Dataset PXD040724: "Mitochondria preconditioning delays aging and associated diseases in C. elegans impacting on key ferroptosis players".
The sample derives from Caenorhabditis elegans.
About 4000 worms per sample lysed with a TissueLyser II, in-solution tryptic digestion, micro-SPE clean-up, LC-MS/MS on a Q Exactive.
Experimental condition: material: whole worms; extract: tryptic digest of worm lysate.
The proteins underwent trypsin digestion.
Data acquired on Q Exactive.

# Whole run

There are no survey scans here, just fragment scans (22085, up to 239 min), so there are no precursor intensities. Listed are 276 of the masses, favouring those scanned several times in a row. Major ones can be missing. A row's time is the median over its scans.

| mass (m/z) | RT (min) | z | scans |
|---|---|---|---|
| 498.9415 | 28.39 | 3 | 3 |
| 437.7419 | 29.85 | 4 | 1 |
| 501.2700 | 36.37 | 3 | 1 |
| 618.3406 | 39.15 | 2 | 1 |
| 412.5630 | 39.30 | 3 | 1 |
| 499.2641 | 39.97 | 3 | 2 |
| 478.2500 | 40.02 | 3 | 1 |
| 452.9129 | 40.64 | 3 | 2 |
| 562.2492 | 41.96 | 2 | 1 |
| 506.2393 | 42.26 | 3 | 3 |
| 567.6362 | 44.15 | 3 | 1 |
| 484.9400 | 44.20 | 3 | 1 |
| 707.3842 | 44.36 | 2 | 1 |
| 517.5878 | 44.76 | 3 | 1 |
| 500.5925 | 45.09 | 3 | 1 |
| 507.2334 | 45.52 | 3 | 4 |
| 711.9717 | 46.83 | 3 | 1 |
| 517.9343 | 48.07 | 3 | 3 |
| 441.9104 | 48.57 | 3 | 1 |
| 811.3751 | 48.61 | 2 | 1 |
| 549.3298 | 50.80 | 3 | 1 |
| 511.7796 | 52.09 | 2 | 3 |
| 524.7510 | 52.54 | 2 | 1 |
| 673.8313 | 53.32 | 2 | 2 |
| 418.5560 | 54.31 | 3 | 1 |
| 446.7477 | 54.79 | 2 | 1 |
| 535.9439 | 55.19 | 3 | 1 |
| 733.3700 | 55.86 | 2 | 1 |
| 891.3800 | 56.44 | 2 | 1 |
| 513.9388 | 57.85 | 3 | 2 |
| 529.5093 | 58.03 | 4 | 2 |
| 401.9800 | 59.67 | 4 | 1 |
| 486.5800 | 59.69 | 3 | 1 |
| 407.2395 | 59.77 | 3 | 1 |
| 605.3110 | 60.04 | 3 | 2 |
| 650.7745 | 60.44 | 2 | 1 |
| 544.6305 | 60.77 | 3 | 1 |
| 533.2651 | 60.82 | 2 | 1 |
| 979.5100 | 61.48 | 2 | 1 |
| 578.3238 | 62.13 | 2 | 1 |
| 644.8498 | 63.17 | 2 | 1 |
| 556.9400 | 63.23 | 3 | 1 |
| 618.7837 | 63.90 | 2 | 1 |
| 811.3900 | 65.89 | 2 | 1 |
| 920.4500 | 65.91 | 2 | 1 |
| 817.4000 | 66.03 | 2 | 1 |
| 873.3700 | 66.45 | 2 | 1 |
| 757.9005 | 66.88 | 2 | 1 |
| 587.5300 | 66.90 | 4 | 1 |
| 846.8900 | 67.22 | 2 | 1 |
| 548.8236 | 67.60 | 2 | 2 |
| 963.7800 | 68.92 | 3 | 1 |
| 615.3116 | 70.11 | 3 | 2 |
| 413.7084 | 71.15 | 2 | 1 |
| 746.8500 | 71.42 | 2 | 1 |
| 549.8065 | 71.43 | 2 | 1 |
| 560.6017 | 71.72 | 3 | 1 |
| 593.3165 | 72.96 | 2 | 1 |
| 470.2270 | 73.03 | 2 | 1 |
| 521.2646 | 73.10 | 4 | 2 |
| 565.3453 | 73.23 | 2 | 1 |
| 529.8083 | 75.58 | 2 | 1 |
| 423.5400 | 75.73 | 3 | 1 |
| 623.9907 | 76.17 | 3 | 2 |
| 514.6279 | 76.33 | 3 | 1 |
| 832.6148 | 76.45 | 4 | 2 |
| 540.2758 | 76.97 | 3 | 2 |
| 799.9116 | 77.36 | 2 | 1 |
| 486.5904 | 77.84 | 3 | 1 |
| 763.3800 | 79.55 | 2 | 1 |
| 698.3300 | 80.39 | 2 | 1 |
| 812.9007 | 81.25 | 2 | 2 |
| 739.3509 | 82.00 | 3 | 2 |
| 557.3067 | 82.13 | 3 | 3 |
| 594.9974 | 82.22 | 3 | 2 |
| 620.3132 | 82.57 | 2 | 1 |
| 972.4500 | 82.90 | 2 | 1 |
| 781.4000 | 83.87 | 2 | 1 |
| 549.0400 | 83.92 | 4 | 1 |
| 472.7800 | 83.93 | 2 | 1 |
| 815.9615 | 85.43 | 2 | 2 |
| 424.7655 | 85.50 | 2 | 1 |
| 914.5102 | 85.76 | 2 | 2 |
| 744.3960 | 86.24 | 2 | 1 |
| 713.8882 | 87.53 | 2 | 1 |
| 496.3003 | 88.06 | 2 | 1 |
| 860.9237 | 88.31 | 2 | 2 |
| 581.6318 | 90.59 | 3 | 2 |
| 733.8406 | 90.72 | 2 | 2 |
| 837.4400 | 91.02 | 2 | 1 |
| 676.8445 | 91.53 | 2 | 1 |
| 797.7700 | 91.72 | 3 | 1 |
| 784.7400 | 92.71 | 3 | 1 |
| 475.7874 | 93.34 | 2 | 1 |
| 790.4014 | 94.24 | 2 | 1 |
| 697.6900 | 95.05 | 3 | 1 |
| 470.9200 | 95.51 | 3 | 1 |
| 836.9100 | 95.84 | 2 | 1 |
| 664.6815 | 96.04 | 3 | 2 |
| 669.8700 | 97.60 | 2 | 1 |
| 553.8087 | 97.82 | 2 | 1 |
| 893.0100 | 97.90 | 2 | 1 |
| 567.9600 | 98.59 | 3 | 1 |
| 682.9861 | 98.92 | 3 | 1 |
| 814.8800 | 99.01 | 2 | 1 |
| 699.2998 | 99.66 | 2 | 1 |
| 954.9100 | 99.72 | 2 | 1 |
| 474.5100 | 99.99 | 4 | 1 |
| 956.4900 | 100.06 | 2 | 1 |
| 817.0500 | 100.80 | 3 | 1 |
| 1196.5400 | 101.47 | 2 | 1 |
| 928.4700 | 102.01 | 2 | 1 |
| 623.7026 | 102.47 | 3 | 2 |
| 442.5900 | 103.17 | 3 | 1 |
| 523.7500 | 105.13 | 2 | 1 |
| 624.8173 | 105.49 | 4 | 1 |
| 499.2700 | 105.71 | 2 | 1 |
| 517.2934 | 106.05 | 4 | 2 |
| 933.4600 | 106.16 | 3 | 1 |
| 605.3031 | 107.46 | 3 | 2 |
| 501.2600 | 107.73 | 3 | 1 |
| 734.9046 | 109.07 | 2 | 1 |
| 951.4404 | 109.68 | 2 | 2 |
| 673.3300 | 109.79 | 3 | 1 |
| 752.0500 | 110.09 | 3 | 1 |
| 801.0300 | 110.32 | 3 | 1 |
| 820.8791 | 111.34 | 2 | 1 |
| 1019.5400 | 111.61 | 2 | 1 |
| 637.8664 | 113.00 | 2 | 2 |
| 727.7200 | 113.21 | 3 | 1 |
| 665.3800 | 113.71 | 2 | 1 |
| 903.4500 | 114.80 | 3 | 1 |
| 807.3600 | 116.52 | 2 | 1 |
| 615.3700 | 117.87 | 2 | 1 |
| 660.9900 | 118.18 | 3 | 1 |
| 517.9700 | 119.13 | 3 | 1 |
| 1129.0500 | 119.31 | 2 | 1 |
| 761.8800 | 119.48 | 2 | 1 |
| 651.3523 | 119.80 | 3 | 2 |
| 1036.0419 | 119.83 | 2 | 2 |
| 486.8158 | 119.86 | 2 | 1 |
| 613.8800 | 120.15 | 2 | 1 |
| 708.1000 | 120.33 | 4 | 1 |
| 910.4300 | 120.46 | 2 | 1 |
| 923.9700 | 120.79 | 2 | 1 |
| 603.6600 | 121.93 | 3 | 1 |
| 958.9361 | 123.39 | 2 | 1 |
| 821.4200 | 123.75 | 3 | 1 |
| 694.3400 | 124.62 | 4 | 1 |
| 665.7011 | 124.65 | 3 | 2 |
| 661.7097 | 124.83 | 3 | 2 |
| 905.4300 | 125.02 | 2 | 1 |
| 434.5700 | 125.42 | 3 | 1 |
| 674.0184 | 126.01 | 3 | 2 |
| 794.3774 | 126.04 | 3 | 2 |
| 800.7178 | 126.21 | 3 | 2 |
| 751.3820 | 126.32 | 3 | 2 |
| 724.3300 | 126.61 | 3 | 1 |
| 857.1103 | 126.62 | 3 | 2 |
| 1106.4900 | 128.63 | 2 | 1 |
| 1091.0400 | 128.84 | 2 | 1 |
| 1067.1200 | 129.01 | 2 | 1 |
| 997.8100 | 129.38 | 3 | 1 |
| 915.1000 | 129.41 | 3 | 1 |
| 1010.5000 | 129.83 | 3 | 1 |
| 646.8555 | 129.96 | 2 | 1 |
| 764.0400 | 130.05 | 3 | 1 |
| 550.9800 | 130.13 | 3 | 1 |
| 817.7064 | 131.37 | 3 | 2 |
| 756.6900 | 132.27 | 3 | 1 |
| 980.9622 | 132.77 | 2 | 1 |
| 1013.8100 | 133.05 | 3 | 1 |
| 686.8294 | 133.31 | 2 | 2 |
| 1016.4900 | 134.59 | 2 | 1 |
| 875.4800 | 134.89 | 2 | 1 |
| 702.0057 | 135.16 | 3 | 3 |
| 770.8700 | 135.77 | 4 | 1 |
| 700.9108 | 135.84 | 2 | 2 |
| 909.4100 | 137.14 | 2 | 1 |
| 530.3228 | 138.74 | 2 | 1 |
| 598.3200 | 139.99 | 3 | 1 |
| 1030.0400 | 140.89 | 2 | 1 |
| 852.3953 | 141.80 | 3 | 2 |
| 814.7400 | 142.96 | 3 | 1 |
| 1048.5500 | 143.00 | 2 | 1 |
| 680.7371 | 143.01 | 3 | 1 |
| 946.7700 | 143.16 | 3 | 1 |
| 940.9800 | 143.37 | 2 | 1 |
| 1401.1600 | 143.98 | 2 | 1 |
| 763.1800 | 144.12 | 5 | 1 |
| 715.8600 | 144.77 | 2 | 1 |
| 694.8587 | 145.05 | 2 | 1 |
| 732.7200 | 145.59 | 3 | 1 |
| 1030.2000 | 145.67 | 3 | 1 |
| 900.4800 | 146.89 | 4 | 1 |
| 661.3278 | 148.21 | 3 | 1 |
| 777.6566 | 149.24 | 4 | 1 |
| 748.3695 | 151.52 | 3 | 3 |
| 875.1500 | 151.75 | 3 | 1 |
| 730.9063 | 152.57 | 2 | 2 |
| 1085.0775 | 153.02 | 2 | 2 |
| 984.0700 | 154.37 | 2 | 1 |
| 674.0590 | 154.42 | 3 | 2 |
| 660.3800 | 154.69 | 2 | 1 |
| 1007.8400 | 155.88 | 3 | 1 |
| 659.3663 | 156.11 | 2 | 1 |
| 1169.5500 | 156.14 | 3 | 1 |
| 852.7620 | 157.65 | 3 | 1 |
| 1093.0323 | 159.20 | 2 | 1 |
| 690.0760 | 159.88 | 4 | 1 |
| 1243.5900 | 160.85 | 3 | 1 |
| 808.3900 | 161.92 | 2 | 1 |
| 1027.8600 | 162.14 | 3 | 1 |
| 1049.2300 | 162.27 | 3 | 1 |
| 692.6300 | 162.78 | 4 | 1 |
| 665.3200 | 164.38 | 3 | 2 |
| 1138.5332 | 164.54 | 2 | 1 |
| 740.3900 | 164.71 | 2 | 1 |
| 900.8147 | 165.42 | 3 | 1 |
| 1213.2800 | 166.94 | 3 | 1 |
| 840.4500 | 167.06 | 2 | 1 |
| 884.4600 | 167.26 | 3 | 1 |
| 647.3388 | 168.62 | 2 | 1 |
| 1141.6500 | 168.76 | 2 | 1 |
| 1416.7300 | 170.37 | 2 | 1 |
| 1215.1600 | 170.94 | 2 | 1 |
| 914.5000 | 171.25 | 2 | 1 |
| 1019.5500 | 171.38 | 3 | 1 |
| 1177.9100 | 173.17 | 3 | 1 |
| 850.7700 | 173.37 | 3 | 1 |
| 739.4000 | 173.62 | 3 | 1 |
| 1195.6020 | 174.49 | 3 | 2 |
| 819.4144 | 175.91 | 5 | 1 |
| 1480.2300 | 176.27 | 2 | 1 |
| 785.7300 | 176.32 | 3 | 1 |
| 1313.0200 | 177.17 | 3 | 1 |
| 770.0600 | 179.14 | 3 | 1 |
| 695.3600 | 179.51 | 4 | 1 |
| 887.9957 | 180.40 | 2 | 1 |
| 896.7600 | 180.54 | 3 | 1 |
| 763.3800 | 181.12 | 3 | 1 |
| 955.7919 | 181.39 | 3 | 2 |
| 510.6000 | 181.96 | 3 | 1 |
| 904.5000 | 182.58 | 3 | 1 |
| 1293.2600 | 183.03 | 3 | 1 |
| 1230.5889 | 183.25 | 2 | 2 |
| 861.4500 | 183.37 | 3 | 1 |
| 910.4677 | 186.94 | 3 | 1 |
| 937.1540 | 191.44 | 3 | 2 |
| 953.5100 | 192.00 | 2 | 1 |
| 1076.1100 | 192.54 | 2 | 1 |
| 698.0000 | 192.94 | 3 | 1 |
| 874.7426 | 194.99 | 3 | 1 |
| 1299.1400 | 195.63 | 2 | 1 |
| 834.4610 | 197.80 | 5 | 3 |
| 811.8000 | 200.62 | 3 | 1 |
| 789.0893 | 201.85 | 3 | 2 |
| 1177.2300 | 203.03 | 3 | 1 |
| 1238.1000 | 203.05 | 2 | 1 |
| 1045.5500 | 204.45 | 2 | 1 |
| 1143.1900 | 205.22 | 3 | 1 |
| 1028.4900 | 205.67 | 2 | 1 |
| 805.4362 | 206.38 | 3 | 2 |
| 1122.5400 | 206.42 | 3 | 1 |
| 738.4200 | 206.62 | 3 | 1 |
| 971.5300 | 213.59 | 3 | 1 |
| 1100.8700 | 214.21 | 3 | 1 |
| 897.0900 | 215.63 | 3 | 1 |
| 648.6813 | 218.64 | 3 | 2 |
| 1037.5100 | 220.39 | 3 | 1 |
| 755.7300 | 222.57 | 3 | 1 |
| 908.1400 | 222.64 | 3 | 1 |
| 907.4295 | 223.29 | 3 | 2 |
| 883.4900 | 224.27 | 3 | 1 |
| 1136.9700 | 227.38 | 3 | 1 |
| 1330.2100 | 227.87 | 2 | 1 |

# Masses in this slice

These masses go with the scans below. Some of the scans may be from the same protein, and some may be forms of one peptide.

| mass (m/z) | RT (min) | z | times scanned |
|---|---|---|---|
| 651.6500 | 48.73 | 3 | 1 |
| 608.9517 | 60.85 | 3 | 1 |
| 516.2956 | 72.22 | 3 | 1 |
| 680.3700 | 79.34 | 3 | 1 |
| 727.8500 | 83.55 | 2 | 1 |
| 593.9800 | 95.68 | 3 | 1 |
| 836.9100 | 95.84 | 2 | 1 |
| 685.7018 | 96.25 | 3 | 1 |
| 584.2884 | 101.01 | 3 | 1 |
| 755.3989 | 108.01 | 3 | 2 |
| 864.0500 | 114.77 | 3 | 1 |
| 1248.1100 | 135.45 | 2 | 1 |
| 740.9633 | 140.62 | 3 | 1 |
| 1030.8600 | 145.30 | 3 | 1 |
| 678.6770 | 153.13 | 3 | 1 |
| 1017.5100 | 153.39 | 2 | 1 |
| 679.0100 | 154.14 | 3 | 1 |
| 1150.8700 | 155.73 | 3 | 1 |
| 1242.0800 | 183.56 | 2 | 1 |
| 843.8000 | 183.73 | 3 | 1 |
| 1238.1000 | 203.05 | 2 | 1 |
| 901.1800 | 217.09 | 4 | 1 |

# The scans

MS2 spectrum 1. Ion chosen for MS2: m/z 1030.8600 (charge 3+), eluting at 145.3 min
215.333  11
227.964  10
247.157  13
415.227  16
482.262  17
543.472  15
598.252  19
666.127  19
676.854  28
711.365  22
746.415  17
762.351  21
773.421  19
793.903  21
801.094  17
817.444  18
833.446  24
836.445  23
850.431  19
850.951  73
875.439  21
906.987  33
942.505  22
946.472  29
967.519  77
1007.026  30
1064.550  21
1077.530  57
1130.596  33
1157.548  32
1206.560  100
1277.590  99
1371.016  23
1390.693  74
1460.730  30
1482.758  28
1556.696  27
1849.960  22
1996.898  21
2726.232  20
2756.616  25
Assignments: 762.351: y6 | 875.439: y7 | 946.472: y8 | 1206.560: y10 | 1277.590: y11 | 746.415: b7 | 676.854: b13 2+ | 793.903: b15 2+ | 906.987: b17 2+ | 942.505: b18 2+ | 1007.026: b19 2+ | 711.365: b14-H2O 2+
Assignment: KAFGTQIANHQGVSFLLAEMAINC[Carbamidomethyl]ELAR picked at isotope +1
Confidence: very likely

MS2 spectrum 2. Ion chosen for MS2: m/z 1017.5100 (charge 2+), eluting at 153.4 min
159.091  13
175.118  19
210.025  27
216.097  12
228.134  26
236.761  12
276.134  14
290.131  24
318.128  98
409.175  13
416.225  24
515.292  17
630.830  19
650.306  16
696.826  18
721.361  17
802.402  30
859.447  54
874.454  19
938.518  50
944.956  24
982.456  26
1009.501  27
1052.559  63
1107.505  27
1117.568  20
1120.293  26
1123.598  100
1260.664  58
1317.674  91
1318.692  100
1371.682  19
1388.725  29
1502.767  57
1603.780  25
Assignments: 175.118: y1 | 938.518: y7 | 1052.559: y8 | 1123.598: y9 | 1260.664: y10 | 630.830: y10 2+ | 1317.674: y11 | 1388.725: y12 | 1502.767: y13 | 802.402: y14 2+ | 318.128: b2 | 982.456: b9 | 1371.682: y12-NH3 | 290.131: a2 | 216.097: internal TN | 159.091: immonium W
Assignment: MWITNAGHANWFFVLAR
Confidence: near certain

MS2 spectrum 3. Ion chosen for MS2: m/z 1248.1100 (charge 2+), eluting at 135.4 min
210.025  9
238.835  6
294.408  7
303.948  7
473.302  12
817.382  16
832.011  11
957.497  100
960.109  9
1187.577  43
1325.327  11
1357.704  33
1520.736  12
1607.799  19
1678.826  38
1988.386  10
Assignments: 473.302: y5 | 957.497: y11 | 1187.577: y13 | 1357.704: y15 | 1520.736: y16 | 1607.799: y17 | 1678.826: y18 | 817.382: b7
Assignment: MIDNPFVASYAVTEPGAGSDVAGVK
Confidence: very likely

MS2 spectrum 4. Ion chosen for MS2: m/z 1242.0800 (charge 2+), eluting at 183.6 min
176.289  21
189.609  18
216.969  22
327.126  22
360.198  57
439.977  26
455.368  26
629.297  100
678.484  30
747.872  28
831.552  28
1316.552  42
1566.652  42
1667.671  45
Assignments: 360.198: y3 | 629.297: y6 | 1316.552: y11 | 1566.652: y13 | 1667.671: y14
Assignment: VLVEQFVTSYFDFYDGPDGQR picked at isotope +1
Confidence: very likely
Lower-ranked matches: VLVEQ[Deamidated]FVTSYFDFYDGPDGQR, long shot
A deamidated peptide is hard to tell from a heavier isotope of the unmodified one.

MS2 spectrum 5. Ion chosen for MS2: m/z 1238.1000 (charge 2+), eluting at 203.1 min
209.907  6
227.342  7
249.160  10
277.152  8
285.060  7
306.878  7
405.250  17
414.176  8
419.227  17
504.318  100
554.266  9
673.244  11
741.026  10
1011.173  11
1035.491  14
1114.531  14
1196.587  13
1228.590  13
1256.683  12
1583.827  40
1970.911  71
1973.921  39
Assignments: none made
Assignment: no peptide assigned

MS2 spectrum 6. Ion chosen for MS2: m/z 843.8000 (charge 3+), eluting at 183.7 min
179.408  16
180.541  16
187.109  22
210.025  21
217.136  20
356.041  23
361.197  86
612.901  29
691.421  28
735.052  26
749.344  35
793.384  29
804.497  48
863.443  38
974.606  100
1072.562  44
Assignments: 691.421: y6 | 804.497: y7 | 974.606: y9 | 187.109: b2 | 863.443: b16 2+
Assignment: SVNDDNLKSELLNLGILQFVVAK
Confidence: toss-up

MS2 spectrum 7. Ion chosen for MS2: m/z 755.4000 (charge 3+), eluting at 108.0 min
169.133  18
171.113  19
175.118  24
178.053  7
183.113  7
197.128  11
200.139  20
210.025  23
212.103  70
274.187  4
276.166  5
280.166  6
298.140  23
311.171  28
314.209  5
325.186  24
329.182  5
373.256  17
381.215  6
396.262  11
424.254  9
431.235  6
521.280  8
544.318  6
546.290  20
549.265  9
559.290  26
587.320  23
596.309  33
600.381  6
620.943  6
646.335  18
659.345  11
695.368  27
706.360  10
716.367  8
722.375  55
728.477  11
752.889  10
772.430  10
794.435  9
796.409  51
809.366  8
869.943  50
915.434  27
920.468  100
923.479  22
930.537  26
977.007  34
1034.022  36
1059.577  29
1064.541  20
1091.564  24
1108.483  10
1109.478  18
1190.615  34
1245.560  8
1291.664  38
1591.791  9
Assignments: 175.118: y1 | 274.187: y2 | 373.256: y3 | 600.381: y5 | 728.477: y6 | 930.537: y8 | 1059.577: y9 | 1190.615: y10 | 1291.664: y11 | 646.335: y11 2+ | 752.889: y13 2+ | 1591.791: y14 | 796.409: y14 2+ | 869.943: y15 2+ | 920.468: y16 2+ | 977.007: y17 2+ | 1034.022: y18 2+ | 197.128: b2 | 311.171: b3 | 424.254: b4 | 521.280: y9-H2O 2+ | 169.133: a2 | 396.262: a4 | 212.103: internal PN | 325.186: internal PNI | 329.182: internal NIT
Assignment: VPNITFSNVTMESDKNIVVR picked at isotope +1
Confidence: very likely

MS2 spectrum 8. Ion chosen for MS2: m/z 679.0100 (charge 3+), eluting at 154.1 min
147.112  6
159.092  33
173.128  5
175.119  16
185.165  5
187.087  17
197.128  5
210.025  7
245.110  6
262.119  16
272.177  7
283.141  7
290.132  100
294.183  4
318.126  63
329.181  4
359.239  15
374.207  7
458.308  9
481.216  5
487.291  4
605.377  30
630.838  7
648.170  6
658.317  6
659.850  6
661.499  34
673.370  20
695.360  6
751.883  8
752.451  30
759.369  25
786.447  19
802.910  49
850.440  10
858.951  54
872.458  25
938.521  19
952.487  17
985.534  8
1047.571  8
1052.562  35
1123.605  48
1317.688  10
Assignments: 175.119: y1 | 359.239: y3 | 458.308: y4 | 605.377: y5 | 752.451: y6 | 938.521: y7 | 1052.562: y8 | 1123.605: y9 | 630.838: y10 2+ | 1317.688: y11 | 751.883: y13 2+ | 858.951: y15 2+ | 318.126: b2 | 850.440: y15-NH3 2+ | 290.132: a2 | 329.181: internal ITN | 159.092: immonium W
Assignment: MWITNAGHANWFFVLAR picked at isotope +1
Confidence: very likely

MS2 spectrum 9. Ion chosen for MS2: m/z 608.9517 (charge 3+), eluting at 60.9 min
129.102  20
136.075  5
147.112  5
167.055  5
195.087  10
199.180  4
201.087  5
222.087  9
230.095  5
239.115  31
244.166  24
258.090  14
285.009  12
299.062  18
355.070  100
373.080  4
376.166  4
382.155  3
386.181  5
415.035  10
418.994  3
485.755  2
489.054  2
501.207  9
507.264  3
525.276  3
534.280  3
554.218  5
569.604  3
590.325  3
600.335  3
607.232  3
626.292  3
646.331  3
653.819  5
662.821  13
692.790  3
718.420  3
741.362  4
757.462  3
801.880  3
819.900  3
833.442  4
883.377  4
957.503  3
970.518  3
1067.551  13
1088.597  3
Assignments: 147.112: y1 | 244.166: y2 | 718.420: y6 | 833.442: y7 | 970.518: y8 | 485.755: y8 2+ | 1067.551: y9 | 534.280: y9 2+ | 662.821: y11 2+ | 239.115: b2 | 386.181: b3 | 501.207: b4 | 554.218: b9 2+ | 129.102: y1-H2O | 525.276: y9-H2O 2+ | 653.819: y11-H2O 2+ | 607.232: internal PC[Carbamidomethyl]PHD | 626.292: internal PHDLY | 136.075: immonium Y
Assignment: THFDPC[Carbamidomethyl]PHDLYPTPK
Confidence: near certain

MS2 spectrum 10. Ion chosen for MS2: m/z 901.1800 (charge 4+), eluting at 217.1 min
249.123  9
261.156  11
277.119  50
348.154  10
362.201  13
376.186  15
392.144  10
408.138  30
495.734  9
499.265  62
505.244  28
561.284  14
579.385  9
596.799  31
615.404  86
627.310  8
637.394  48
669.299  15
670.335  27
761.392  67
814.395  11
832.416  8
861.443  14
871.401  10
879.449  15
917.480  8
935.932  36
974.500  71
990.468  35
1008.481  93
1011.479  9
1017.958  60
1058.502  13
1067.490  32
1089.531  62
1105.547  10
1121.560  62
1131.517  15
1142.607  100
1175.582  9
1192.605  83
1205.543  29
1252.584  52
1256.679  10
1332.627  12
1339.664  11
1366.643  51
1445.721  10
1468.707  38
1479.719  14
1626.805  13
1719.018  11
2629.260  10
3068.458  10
Assignments: 261.156: y3 | 362.201: y4 | 499.265: y5 | 761.392: y7 | 917.480: y9 | 974.500: y10 | 1089.531: y11 | 1252.584: y12 | 1366.643: y13 | 1479.719: y14 | 871.401: y16 2+ | 935.932: y17 2+ | 1131.517: y20 2+ | 669.299: b6 | 1008.481: b9 | 1121.560: b10 | 561.284: b10 2+ | 1192.605: b11 | 596.799: b11 2+ | 1339.664: b12 | 670.335: b12 2+ | 1468.707: b13 | 990.468: b9-H2O | 495.734: b9-H2O 2+ | 249.123: internal FE-CO | 277.119: internal FE | 348.154: internal AFE | 376.186: internal FEV | 392.144: internal EDF | 408.138: internal YED
Assignment: ELMTHGPLEIAFEVYEDFLNYDGGVYVHTGGK picked at isotope +1
Confidence: near certain

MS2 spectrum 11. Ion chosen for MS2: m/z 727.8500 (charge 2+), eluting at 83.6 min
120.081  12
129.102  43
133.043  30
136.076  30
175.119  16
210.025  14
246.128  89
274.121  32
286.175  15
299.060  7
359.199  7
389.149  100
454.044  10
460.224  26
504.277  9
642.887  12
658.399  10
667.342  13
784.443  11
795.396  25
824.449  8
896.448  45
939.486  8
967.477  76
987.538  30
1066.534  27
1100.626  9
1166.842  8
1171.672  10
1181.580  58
Assignments: 175.119: y1 | 504.277: y4 | 667.342: y5 | 795.396: y6 | 896.448: y7 | 967.477: y8 | 1181.580: y10 | 274.121: b2 | 389.149: b3 | 133.043: a1 | 246.128: a2 | 136.076: immonium Y
Assignment: C[Carbamidomethyl]LDVATQYSLER
Confidence: near certain

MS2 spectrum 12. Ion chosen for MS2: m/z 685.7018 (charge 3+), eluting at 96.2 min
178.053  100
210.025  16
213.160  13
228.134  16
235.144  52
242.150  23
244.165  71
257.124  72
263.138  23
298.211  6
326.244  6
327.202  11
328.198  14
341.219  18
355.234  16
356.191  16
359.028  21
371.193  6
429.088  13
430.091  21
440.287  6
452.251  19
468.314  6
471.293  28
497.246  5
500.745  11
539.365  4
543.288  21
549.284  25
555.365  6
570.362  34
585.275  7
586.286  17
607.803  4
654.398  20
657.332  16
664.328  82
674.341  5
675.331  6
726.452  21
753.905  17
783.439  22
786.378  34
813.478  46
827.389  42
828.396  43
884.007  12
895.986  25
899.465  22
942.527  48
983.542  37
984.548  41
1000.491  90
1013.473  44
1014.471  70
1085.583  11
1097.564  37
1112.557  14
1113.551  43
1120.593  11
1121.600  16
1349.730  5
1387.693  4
Assignments: 244.165: y2 | 471.293: y5 | 570.362: y6 | 726.452: y8 | 813.478: y9 | 942.527: y10 | 539.365: b5 | 654.398: b6 | 783.439: b7 | 1000.491: b9 | 500.745: b9 2+ | 828.396: y17-NH3 2+ | 228.134: internal GGI | 327.202: internal VGGI
Assignment: ILRGVDEC[Carbamidomethyl]GIESGVVGGIPK
Confidence: near certain
Probably mixed in: AGQVWYPDSAFK [z=2] - 257.124: b3 | 356.191: b4 | 452.251: y4 | 664.328: y6 | 827.389: y7 | 1013.473: y8

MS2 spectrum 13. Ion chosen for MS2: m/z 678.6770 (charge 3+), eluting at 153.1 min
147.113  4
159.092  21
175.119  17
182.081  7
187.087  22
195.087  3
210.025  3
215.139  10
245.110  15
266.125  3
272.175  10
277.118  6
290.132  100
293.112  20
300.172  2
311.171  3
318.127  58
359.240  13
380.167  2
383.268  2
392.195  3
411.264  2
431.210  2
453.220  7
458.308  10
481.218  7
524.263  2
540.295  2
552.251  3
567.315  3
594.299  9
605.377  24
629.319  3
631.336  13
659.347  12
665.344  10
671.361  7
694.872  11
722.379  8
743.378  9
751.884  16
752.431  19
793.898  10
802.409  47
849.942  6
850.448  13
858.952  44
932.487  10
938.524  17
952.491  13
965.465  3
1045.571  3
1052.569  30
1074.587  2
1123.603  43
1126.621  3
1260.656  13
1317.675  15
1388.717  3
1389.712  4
The same neutral mass as scan 2, at another charge and at about the same time. Shared peaks include that scan's y1, y7, y8, y9, y10, y11, y12 and y14 2+.
Assignments: 175.119: y1 | 359.240: y3 | 458.308: y4 | 605.377: y5 | 938.524: y7 | 1052.569: y8 | 1123.603: y9 | 1260.656: y10 | 1317.675: y11 | 659.347: y11 2+ | 1388.717: y12 | 694.872: y12 2+ | 751.884: y13 2+ | 802.409: y14 2+ | 858.952: y15 2+ | 318.127: b2 | 431.210: b3 | 743.378: y13-NH3 2+ | 793.898: y14-NH3 2+ | 849.942: y15-H2O 2+ | 850.448: y15-NH3 2+ | 290.132: a2 | 195.087: internal GH | 215.139: internal IT | 266.125: internal AGH | 272.175: internal WI-CO | 300.172: internal WI | 380.167: internal NAGH | 159.092: immonium W | 1389.712: y12 iso1
Assignment: MWITNAGHANWFFVLAR
Confidence: near certain

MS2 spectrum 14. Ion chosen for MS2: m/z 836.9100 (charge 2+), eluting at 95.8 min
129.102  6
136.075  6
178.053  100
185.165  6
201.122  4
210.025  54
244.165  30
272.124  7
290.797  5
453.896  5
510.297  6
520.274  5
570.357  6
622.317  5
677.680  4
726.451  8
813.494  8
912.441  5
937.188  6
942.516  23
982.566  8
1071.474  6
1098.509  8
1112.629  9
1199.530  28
Relative to scan 12, this peptide measures about 382.28 Da lighter. Shared peaks include that scan's y2, y6, y8, y9 and y10. Shifted by that mass: scan 12's b6 to 272.124 (b3 here).
Assignments: 244.165: y2 | 570.357: y6 | 726.451: y8 | 813.494: y9 | 942.516: y10 | 1112.629: y12 | 272.124: b3 | 129.102: a2
Assignment: GVDEC[Carbamidomethyl]GIESGVVGGIPK
Confidence: very likely

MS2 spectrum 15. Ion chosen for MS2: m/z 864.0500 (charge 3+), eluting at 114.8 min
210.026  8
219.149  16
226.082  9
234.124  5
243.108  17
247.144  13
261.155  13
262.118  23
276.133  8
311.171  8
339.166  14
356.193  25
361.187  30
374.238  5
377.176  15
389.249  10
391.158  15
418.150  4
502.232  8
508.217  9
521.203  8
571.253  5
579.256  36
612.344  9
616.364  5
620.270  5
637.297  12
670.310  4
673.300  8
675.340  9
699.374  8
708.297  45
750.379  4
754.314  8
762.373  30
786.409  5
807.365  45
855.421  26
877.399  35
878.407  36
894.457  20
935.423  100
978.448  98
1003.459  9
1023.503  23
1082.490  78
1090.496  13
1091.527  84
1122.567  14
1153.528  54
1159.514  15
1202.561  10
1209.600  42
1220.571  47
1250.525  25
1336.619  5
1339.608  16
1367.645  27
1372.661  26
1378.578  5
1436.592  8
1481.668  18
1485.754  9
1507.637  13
Assignments: 377.176: y3 | 508.217: y4 | 579.256: y5 | 708.297: y6 | 807.365: y7 | 878.407: y8 | 935.423: y9 | 1082.490: y10 | 1153.528: y11 | 1339.608: y12 | 670.310: y12 2+ | 612.344: b5 | 699.374: b6 | 786.409: b7 | 1003.459: b9 | 502.232: b9 2+ | 1090.496: b10 | 1250.525: b11 | 1436.592: b12 | 1507.637: b13 | 754.314: b13 2+ | 276.133: internal AFG | 418.150: internal C[Carbamidomethyl]WA
Assignment: VIRDQSSC[Carbamidomethyl]GSC[Carbamidomethyl]WAFGAVEAMSDR picked at isotope +1
Confidence: near certain

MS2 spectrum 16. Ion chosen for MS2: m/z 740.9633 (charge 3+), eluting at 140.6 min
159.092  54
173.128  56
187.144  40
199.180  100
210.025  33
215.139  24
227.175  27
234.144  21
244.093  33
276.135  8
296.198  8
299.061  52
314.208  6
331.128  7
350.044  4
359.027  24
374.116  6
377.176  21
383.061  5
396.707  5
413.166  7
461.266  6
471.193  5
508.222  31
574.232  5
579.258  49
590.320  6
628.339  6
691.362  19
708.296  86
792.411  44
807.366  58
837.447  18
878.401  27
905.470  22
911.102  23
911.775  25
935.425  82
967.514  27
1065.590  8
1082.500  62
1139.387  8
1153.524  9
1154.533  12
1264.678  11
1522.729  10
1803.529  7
Assignments: 377.176: y3 | 508.222: y4 | 579.258: y5 | 708.296: y6 | 807.366: y7 | 878.401: y8 | 935.425: y9 | 1082.500: y10 | 1153.524: y11 | 244.093: b2 | 331.128: b3 | 1139.387: b10 | 276.135: internal AFG | 159.092: immonium W | 1154.533: y11 iso1
Assignment: DQSSC[Carbamidomethyl]GSC[Carbamidomethyl]WAFGAVEAMSDR
Confidence: near certain

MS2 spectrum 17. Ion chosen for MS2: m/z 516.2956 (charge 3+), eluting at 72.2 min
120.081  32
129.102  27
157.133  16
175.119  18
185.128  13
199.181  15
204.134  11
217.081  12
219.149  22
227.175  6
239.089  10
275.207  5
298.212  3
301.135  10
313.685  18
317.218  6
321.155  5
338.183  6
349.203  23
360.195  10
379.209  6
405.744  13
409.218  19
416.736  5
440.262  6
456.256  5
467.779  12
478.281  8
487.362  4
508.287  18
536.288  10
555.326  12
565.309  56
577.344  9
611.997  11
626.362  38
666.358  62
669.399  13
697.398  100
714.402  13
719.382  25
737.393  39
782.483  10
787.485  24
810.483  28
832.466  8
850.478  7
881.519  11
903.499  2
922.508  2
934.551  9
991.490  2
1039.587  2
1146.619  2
Assignments: 175.119: y1 | 338.183: y2 | 409.218: y3 | 508.287: y4 | 565.309: y5 | 666.358: y6 | 737.393: y7 | 850.478: y8 | 456.256: b4 | 555.326: b5 | 626.362: b6 | 313.685: b6 2+ | 697.398: b7 | 349.203: b7 2+ | 810.483: b8 | 405.744: b8 2+ | 881.519: b9 | 1039.587: b11 | 321.155: y2-NH3 | 719.382: y7-H2O | 360.195: y7-H2O 2+ | 832.466: y8-H2O | 416.736: y8-H2O 2+ | 903.499: y9-H2O | 714.402: y14-H2O 2+ | 669.399: a7 | 782.483: a8 | 157.133: internal AL-CO | 185.128: internal AL
Assignment: TRPTVAALATGVAYR
Confidence: near certain

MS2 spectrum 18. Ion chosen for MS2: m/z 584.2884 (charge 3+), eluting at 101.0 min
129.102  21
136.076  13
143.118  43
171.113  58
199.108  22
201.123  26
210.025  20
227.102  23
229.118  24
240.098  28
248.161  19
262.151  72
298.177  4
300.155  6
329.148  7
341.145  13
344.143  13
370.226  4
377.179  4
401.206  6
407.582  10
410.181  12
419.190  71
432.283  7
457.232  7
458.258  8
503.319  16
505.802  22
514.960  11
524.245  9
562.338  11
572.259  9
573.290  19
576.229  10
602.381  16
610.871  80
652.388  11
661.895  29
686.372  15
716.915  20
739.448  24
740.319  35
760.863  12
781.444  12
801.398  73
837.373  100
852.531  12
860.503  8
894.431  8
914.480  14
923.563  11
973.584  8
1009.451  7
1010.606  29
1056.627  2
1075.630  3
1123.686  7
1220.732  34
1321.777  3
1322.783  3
Assignments: 262.151: y2 | 377.179: y3 | 524.245: y4 | 740.319: y6 | 837.373: y7 | 419.190: y7 2+ | 458.258: b4 | 573.290: b5 | 686.372: b6 | 801.398: b7 | 401.206: b7 2+ | 914.480: b8 | 410.181: y7-H2O 2+ | 344.143: internal DLD | 457.232: internal DLDL | 576.229: internal PESFD
Assignment: TKDLDLDIPESFDSR
Confidence: near certain

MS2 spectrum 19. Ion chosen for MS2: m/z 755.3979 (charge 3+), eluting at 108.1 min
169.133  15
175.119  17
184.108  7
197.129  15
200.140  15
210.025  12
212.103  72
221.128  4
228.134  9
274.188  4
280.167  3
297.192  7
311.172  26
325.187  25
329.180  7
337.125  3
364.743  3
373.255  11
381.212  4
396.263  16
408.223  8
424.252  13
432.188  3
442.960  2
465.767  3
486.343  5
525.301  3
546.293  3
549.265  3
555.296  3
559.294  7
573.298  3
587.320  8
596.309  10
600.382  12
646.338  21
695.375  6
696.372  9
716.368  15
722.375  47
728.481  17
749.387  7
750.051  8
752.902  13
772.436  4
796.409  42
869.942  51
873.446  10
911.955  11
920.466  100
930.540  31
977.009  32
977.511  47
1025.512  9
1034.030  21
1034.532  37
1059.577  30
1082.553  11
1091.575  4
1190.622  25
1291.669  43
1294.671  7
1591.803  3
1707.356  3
Assignments: 175.119: y1 | 274.188: y2 | 373.255: y3 | 486.343: y4 | 600.382: y5 | 728.481: y6 | 364.743: y6 2+ | 930.540: y8 | 465.767: y8 2+ | 1059.577: y9 | 1190.622: y10 | 1291.669: y11 | 646.338: y11 2+ | 752.902: y13 2+ | 1591.803: y14 | 796.409: y14 2+ | 869.942: y15 2+ | 920.466: y16 2+ | 977.009: y17 2+ | 1034.030: y18 2+ | 1082.553: y19 2+ | 197.129: b2 | 311.172: b3 | 424.252: b4 | 525.301: b5 | 873.446: b8 | 911.955: y16-NH3 2+ | 1025.512: y18-NH3 2+ | 169.133: a2 | 396.263: a4 | 749.387: p-NH3 3+ | 184.108: internal PN-CO | 200.140: internal NI-CO | 212.103: internal PN | 228.134: internal NI | 325.187: internal PNI | 329.180: internal NIT | 977.511: y17 2+ iso1 | 1034.532: y18 2+ iso1
Assignment: VPNITFSNVTMESDKNIVVR picked at isotope +1
Confidence: very likely

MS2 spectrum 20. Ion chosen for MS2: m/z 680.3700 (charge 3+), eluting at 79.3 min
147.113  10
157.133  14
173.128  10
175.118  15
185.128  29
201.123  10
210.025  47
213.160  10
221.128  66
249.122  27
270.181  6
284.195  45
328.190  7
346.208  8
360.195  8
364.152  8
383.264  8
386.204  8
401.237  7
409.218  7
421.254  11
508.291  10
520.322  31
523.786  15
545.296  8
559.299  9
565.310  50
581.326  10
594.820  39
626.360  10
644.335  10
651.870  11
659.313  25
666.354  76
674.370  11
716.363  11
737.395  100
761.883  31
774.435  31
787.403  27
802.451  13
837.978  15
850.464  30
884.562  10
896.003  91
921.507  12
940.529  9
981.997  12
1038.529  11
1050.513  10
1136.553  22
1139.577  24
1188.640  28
Assignments: 175.118: y1 | 409.218: y3 | 508.291: y4 | 565.310: y5 | 666.354: y6 | 737.395: y7 | 850.464: y8 | 921.507: y9 | 837.978: y16 2+ | 249.122: b2 | 364.152: b3 | 523.786: b9 2+ | 559.299: b10 2+ | 1188.640: b11 | 594.820: b11 2+ | 360.195: y7-H2O 2+ | 221.128: a2 | 674.370: p-NH3 3+ | 157.133: internal AL-CO | 173.128: internal TV-CO | 185.128: internal AL | 201.123: internal TV
Assignment: TFDKTRPTVAALATGVAYR picked at isotope +1
Confidence: near certain

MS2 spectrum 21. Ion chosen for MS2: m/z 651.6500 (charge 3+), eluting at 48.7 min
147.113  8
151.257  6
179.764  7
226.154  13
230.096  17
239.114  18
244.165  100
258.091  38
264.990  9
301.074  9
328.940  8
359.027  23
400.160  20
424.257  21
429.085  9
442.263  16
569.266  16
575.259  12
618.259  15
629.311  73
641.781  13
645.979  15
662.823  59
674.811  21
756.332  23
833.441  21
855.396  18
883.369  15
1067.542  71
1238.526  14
Compared with scan 9, this peptide measures about 128.09 Da heavier. Recurring here: scan 9's y1, y2, y7, y9 and y11 2+. Moved by the same mass, divided by the ion's charge: scan 9's b4 to 629.311 (b5 here), b9 2+ to 618.259 (b10 2+ here).
Assignments: 147.113: y1 | 244.165: y2 | 442.263: y4 | 833.441: y7 | 1067.542: y9 | 662.823: y11 2+ | 629.311: b5 | 618.259: b10 2+ | 674.811: b11 2+ | 756.332: b12 2+ | 855.396: b14 2+ | 226.154: y2-H2O | 424.257: y4-H2O | 645.979: p-NH3 3+ | 230.096: internal PC[Carbamidomethyl]-CO | 239.114: internal TH | 258.091: internal PC[Carbamidomethyl] | 400.160: internal HFD
Assignment: KTHFDPC[Carbamidomethyl]PHDLYPTPK
Confidence: near certain

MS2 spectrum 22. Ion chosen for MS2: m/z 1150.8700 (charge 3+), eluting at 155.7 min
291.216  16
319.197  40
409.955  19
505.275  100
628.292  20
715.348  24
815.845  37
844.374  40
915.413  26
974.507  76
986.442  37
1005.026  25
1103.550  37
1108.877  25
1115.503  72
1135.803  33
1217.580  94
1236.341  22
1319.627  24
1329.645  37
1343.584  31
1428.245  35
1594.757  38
Assignments: 319.197: y3 | 505.275: y4 | 974.507: y8 | 1103.550: y9 | 1217.580: y10 | 1594.757: y13 | 715.348: b6 | 844.374: b7 | 915.413: b8 | 986.442: b9 | 1115.503: b10 | 1343.584: b12 | 815.845: b15 2+
Assignment: NREIDSEAAELDGDDLIDYVNENQNLWTAK
Confidence: very likely

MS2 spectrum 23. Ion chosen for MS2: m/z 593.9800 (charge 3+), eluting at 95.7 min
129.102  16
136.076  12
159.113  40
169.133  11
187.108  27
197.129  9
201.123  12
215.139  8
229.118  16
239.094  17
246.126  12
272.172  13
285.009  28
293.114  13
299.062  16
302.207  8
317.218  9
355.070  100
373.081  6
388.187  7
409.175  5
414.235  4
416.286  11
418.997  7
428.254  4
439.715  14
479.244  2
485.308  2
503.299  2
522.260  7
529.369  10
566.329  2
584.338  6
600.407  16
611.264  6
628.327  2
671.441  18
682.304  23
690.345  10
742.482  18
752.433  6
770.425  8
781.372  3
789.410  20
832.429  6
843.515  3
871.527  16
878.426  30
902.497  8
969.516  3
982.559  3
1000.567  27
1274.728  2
Assignments: 611.264: y5 | 682.304: y6 | 781.372: y7 | 878.426: y8 | 439.715: y8 2+ | 690.345: b6 | 789.410: b7 | 902.497: b8 | 129.102: y1-H2O | 136.076: immonium Y
Assignment: KFVADEVIPVAGEYDK
Confidence: very likely

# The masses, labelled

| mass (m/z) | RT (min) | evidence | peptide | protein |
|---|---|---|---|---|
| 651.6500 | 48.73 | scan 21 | KTHFDPC[Carbamidomethyl]PHDLYPTPK | cpr-6 |
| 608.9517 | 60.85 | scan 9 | THFDPC[Carbamidomethyl]PHDLYPTPK | cpr-6 |
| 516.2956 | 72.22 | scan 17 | TRPTVAALATGVAYR | acdh-7 |
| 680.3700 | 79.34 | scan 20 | TFDKTRPTVAALATGVAYR picked at isotope +1 | acdh-7 |
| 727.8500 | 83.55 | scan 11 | C[Carbamidomethyl]LDVATQYSLER | acdh-7 |
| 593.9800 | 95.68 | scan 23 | KFVADEVIPVAGEYDK | acdh-7 |
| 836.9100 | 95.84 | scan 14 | GVDEC[Carbamidomethyl]GIESGVVGGIPK | cpr-6 |
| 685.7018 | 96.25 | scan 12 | ILRGVDEC[Carbamidomethyl]GIESGVVGGIPK | cpr-6 |
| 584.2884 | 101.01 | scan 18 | TKDLDLDIPESFDSR | cpr-6 |
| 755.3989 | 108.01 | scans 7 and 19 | VPNITFSNVTMESDKNIVVR picked at isotope +1 | - |
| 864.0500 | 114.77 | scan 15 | VIRDQSSC[Carbamidomethyl]GSC[Carbamidomethyl]WAFGAVEAMSDR picked at isotope +1 | cpr-6 |
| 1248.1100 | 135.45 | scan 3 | MIDNPFVASYAVTEPGAGSDVAGVK | acdh-7 |
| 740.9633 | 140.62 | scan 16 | DQSSC[Carbamidomethyl]GSC[Carbamidomethyl]WAFGAVEAMSDR | cpr-6 |
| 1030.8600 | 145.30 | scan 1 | KAFGTQIANHQGVSFLLAEMAINC[Carbamidomethyl]ELAR picked at isotope +1 | acdh-7 |
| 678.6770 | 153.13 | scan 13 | MWITNAGHANWFFVLAR | acdh-7 |
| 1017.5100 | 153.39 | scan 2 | MWITNAGHANWFFVLAR | acdh-7 |
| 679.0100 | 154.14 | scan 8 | MWITNAGHANWFFVLAR picked at isotope +1 | acdh-7 |
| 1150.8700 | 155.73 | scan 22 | NREIDSEAAELDGDDLIDYVNENQNLWTAK | cpr-6 |
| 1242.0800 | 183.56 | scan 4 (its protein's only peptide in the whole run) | VLVEQFVTSYFDFYDGPDGQR picked at isotope +1 | nxf-1 (rests on one peptide) |
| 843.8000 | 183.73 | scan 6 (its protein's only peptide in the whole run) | SVNDDNLKSELLNLGILQFVVAK (uncertain) | wapl-1, if the peptide is right (rests on one peptide) |
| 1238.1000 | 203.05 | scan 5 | unlabelled | - |
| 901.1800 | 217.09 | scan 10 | ELMTHGPLEIAFEVYEDFLNYDGGVYVHTGGK picked at isotope +1 | cpr-6 |

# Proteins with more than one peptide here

- Scans 1, 2, 3, 8, 11, 13, 17, 20 and 23: 7 peptides of Medium-chain specific acyl-CoA dehydrogenase, mitochondrial (acdh-7, Q22781). These scans cover residues 41-56, 136-160, 177-193 and 263-321 of its 412 residues.
- Scans 9, 10, 12, 14, 15, 16, 18, 21 and 22: 9 peptides of Cathepsin B-like cysteine proteinase 6 (cpr-6, P43510). These scans cover residues 31-60, 98-112, 123-145, 217-232, 269-300 and 339-358 of its 379 residues.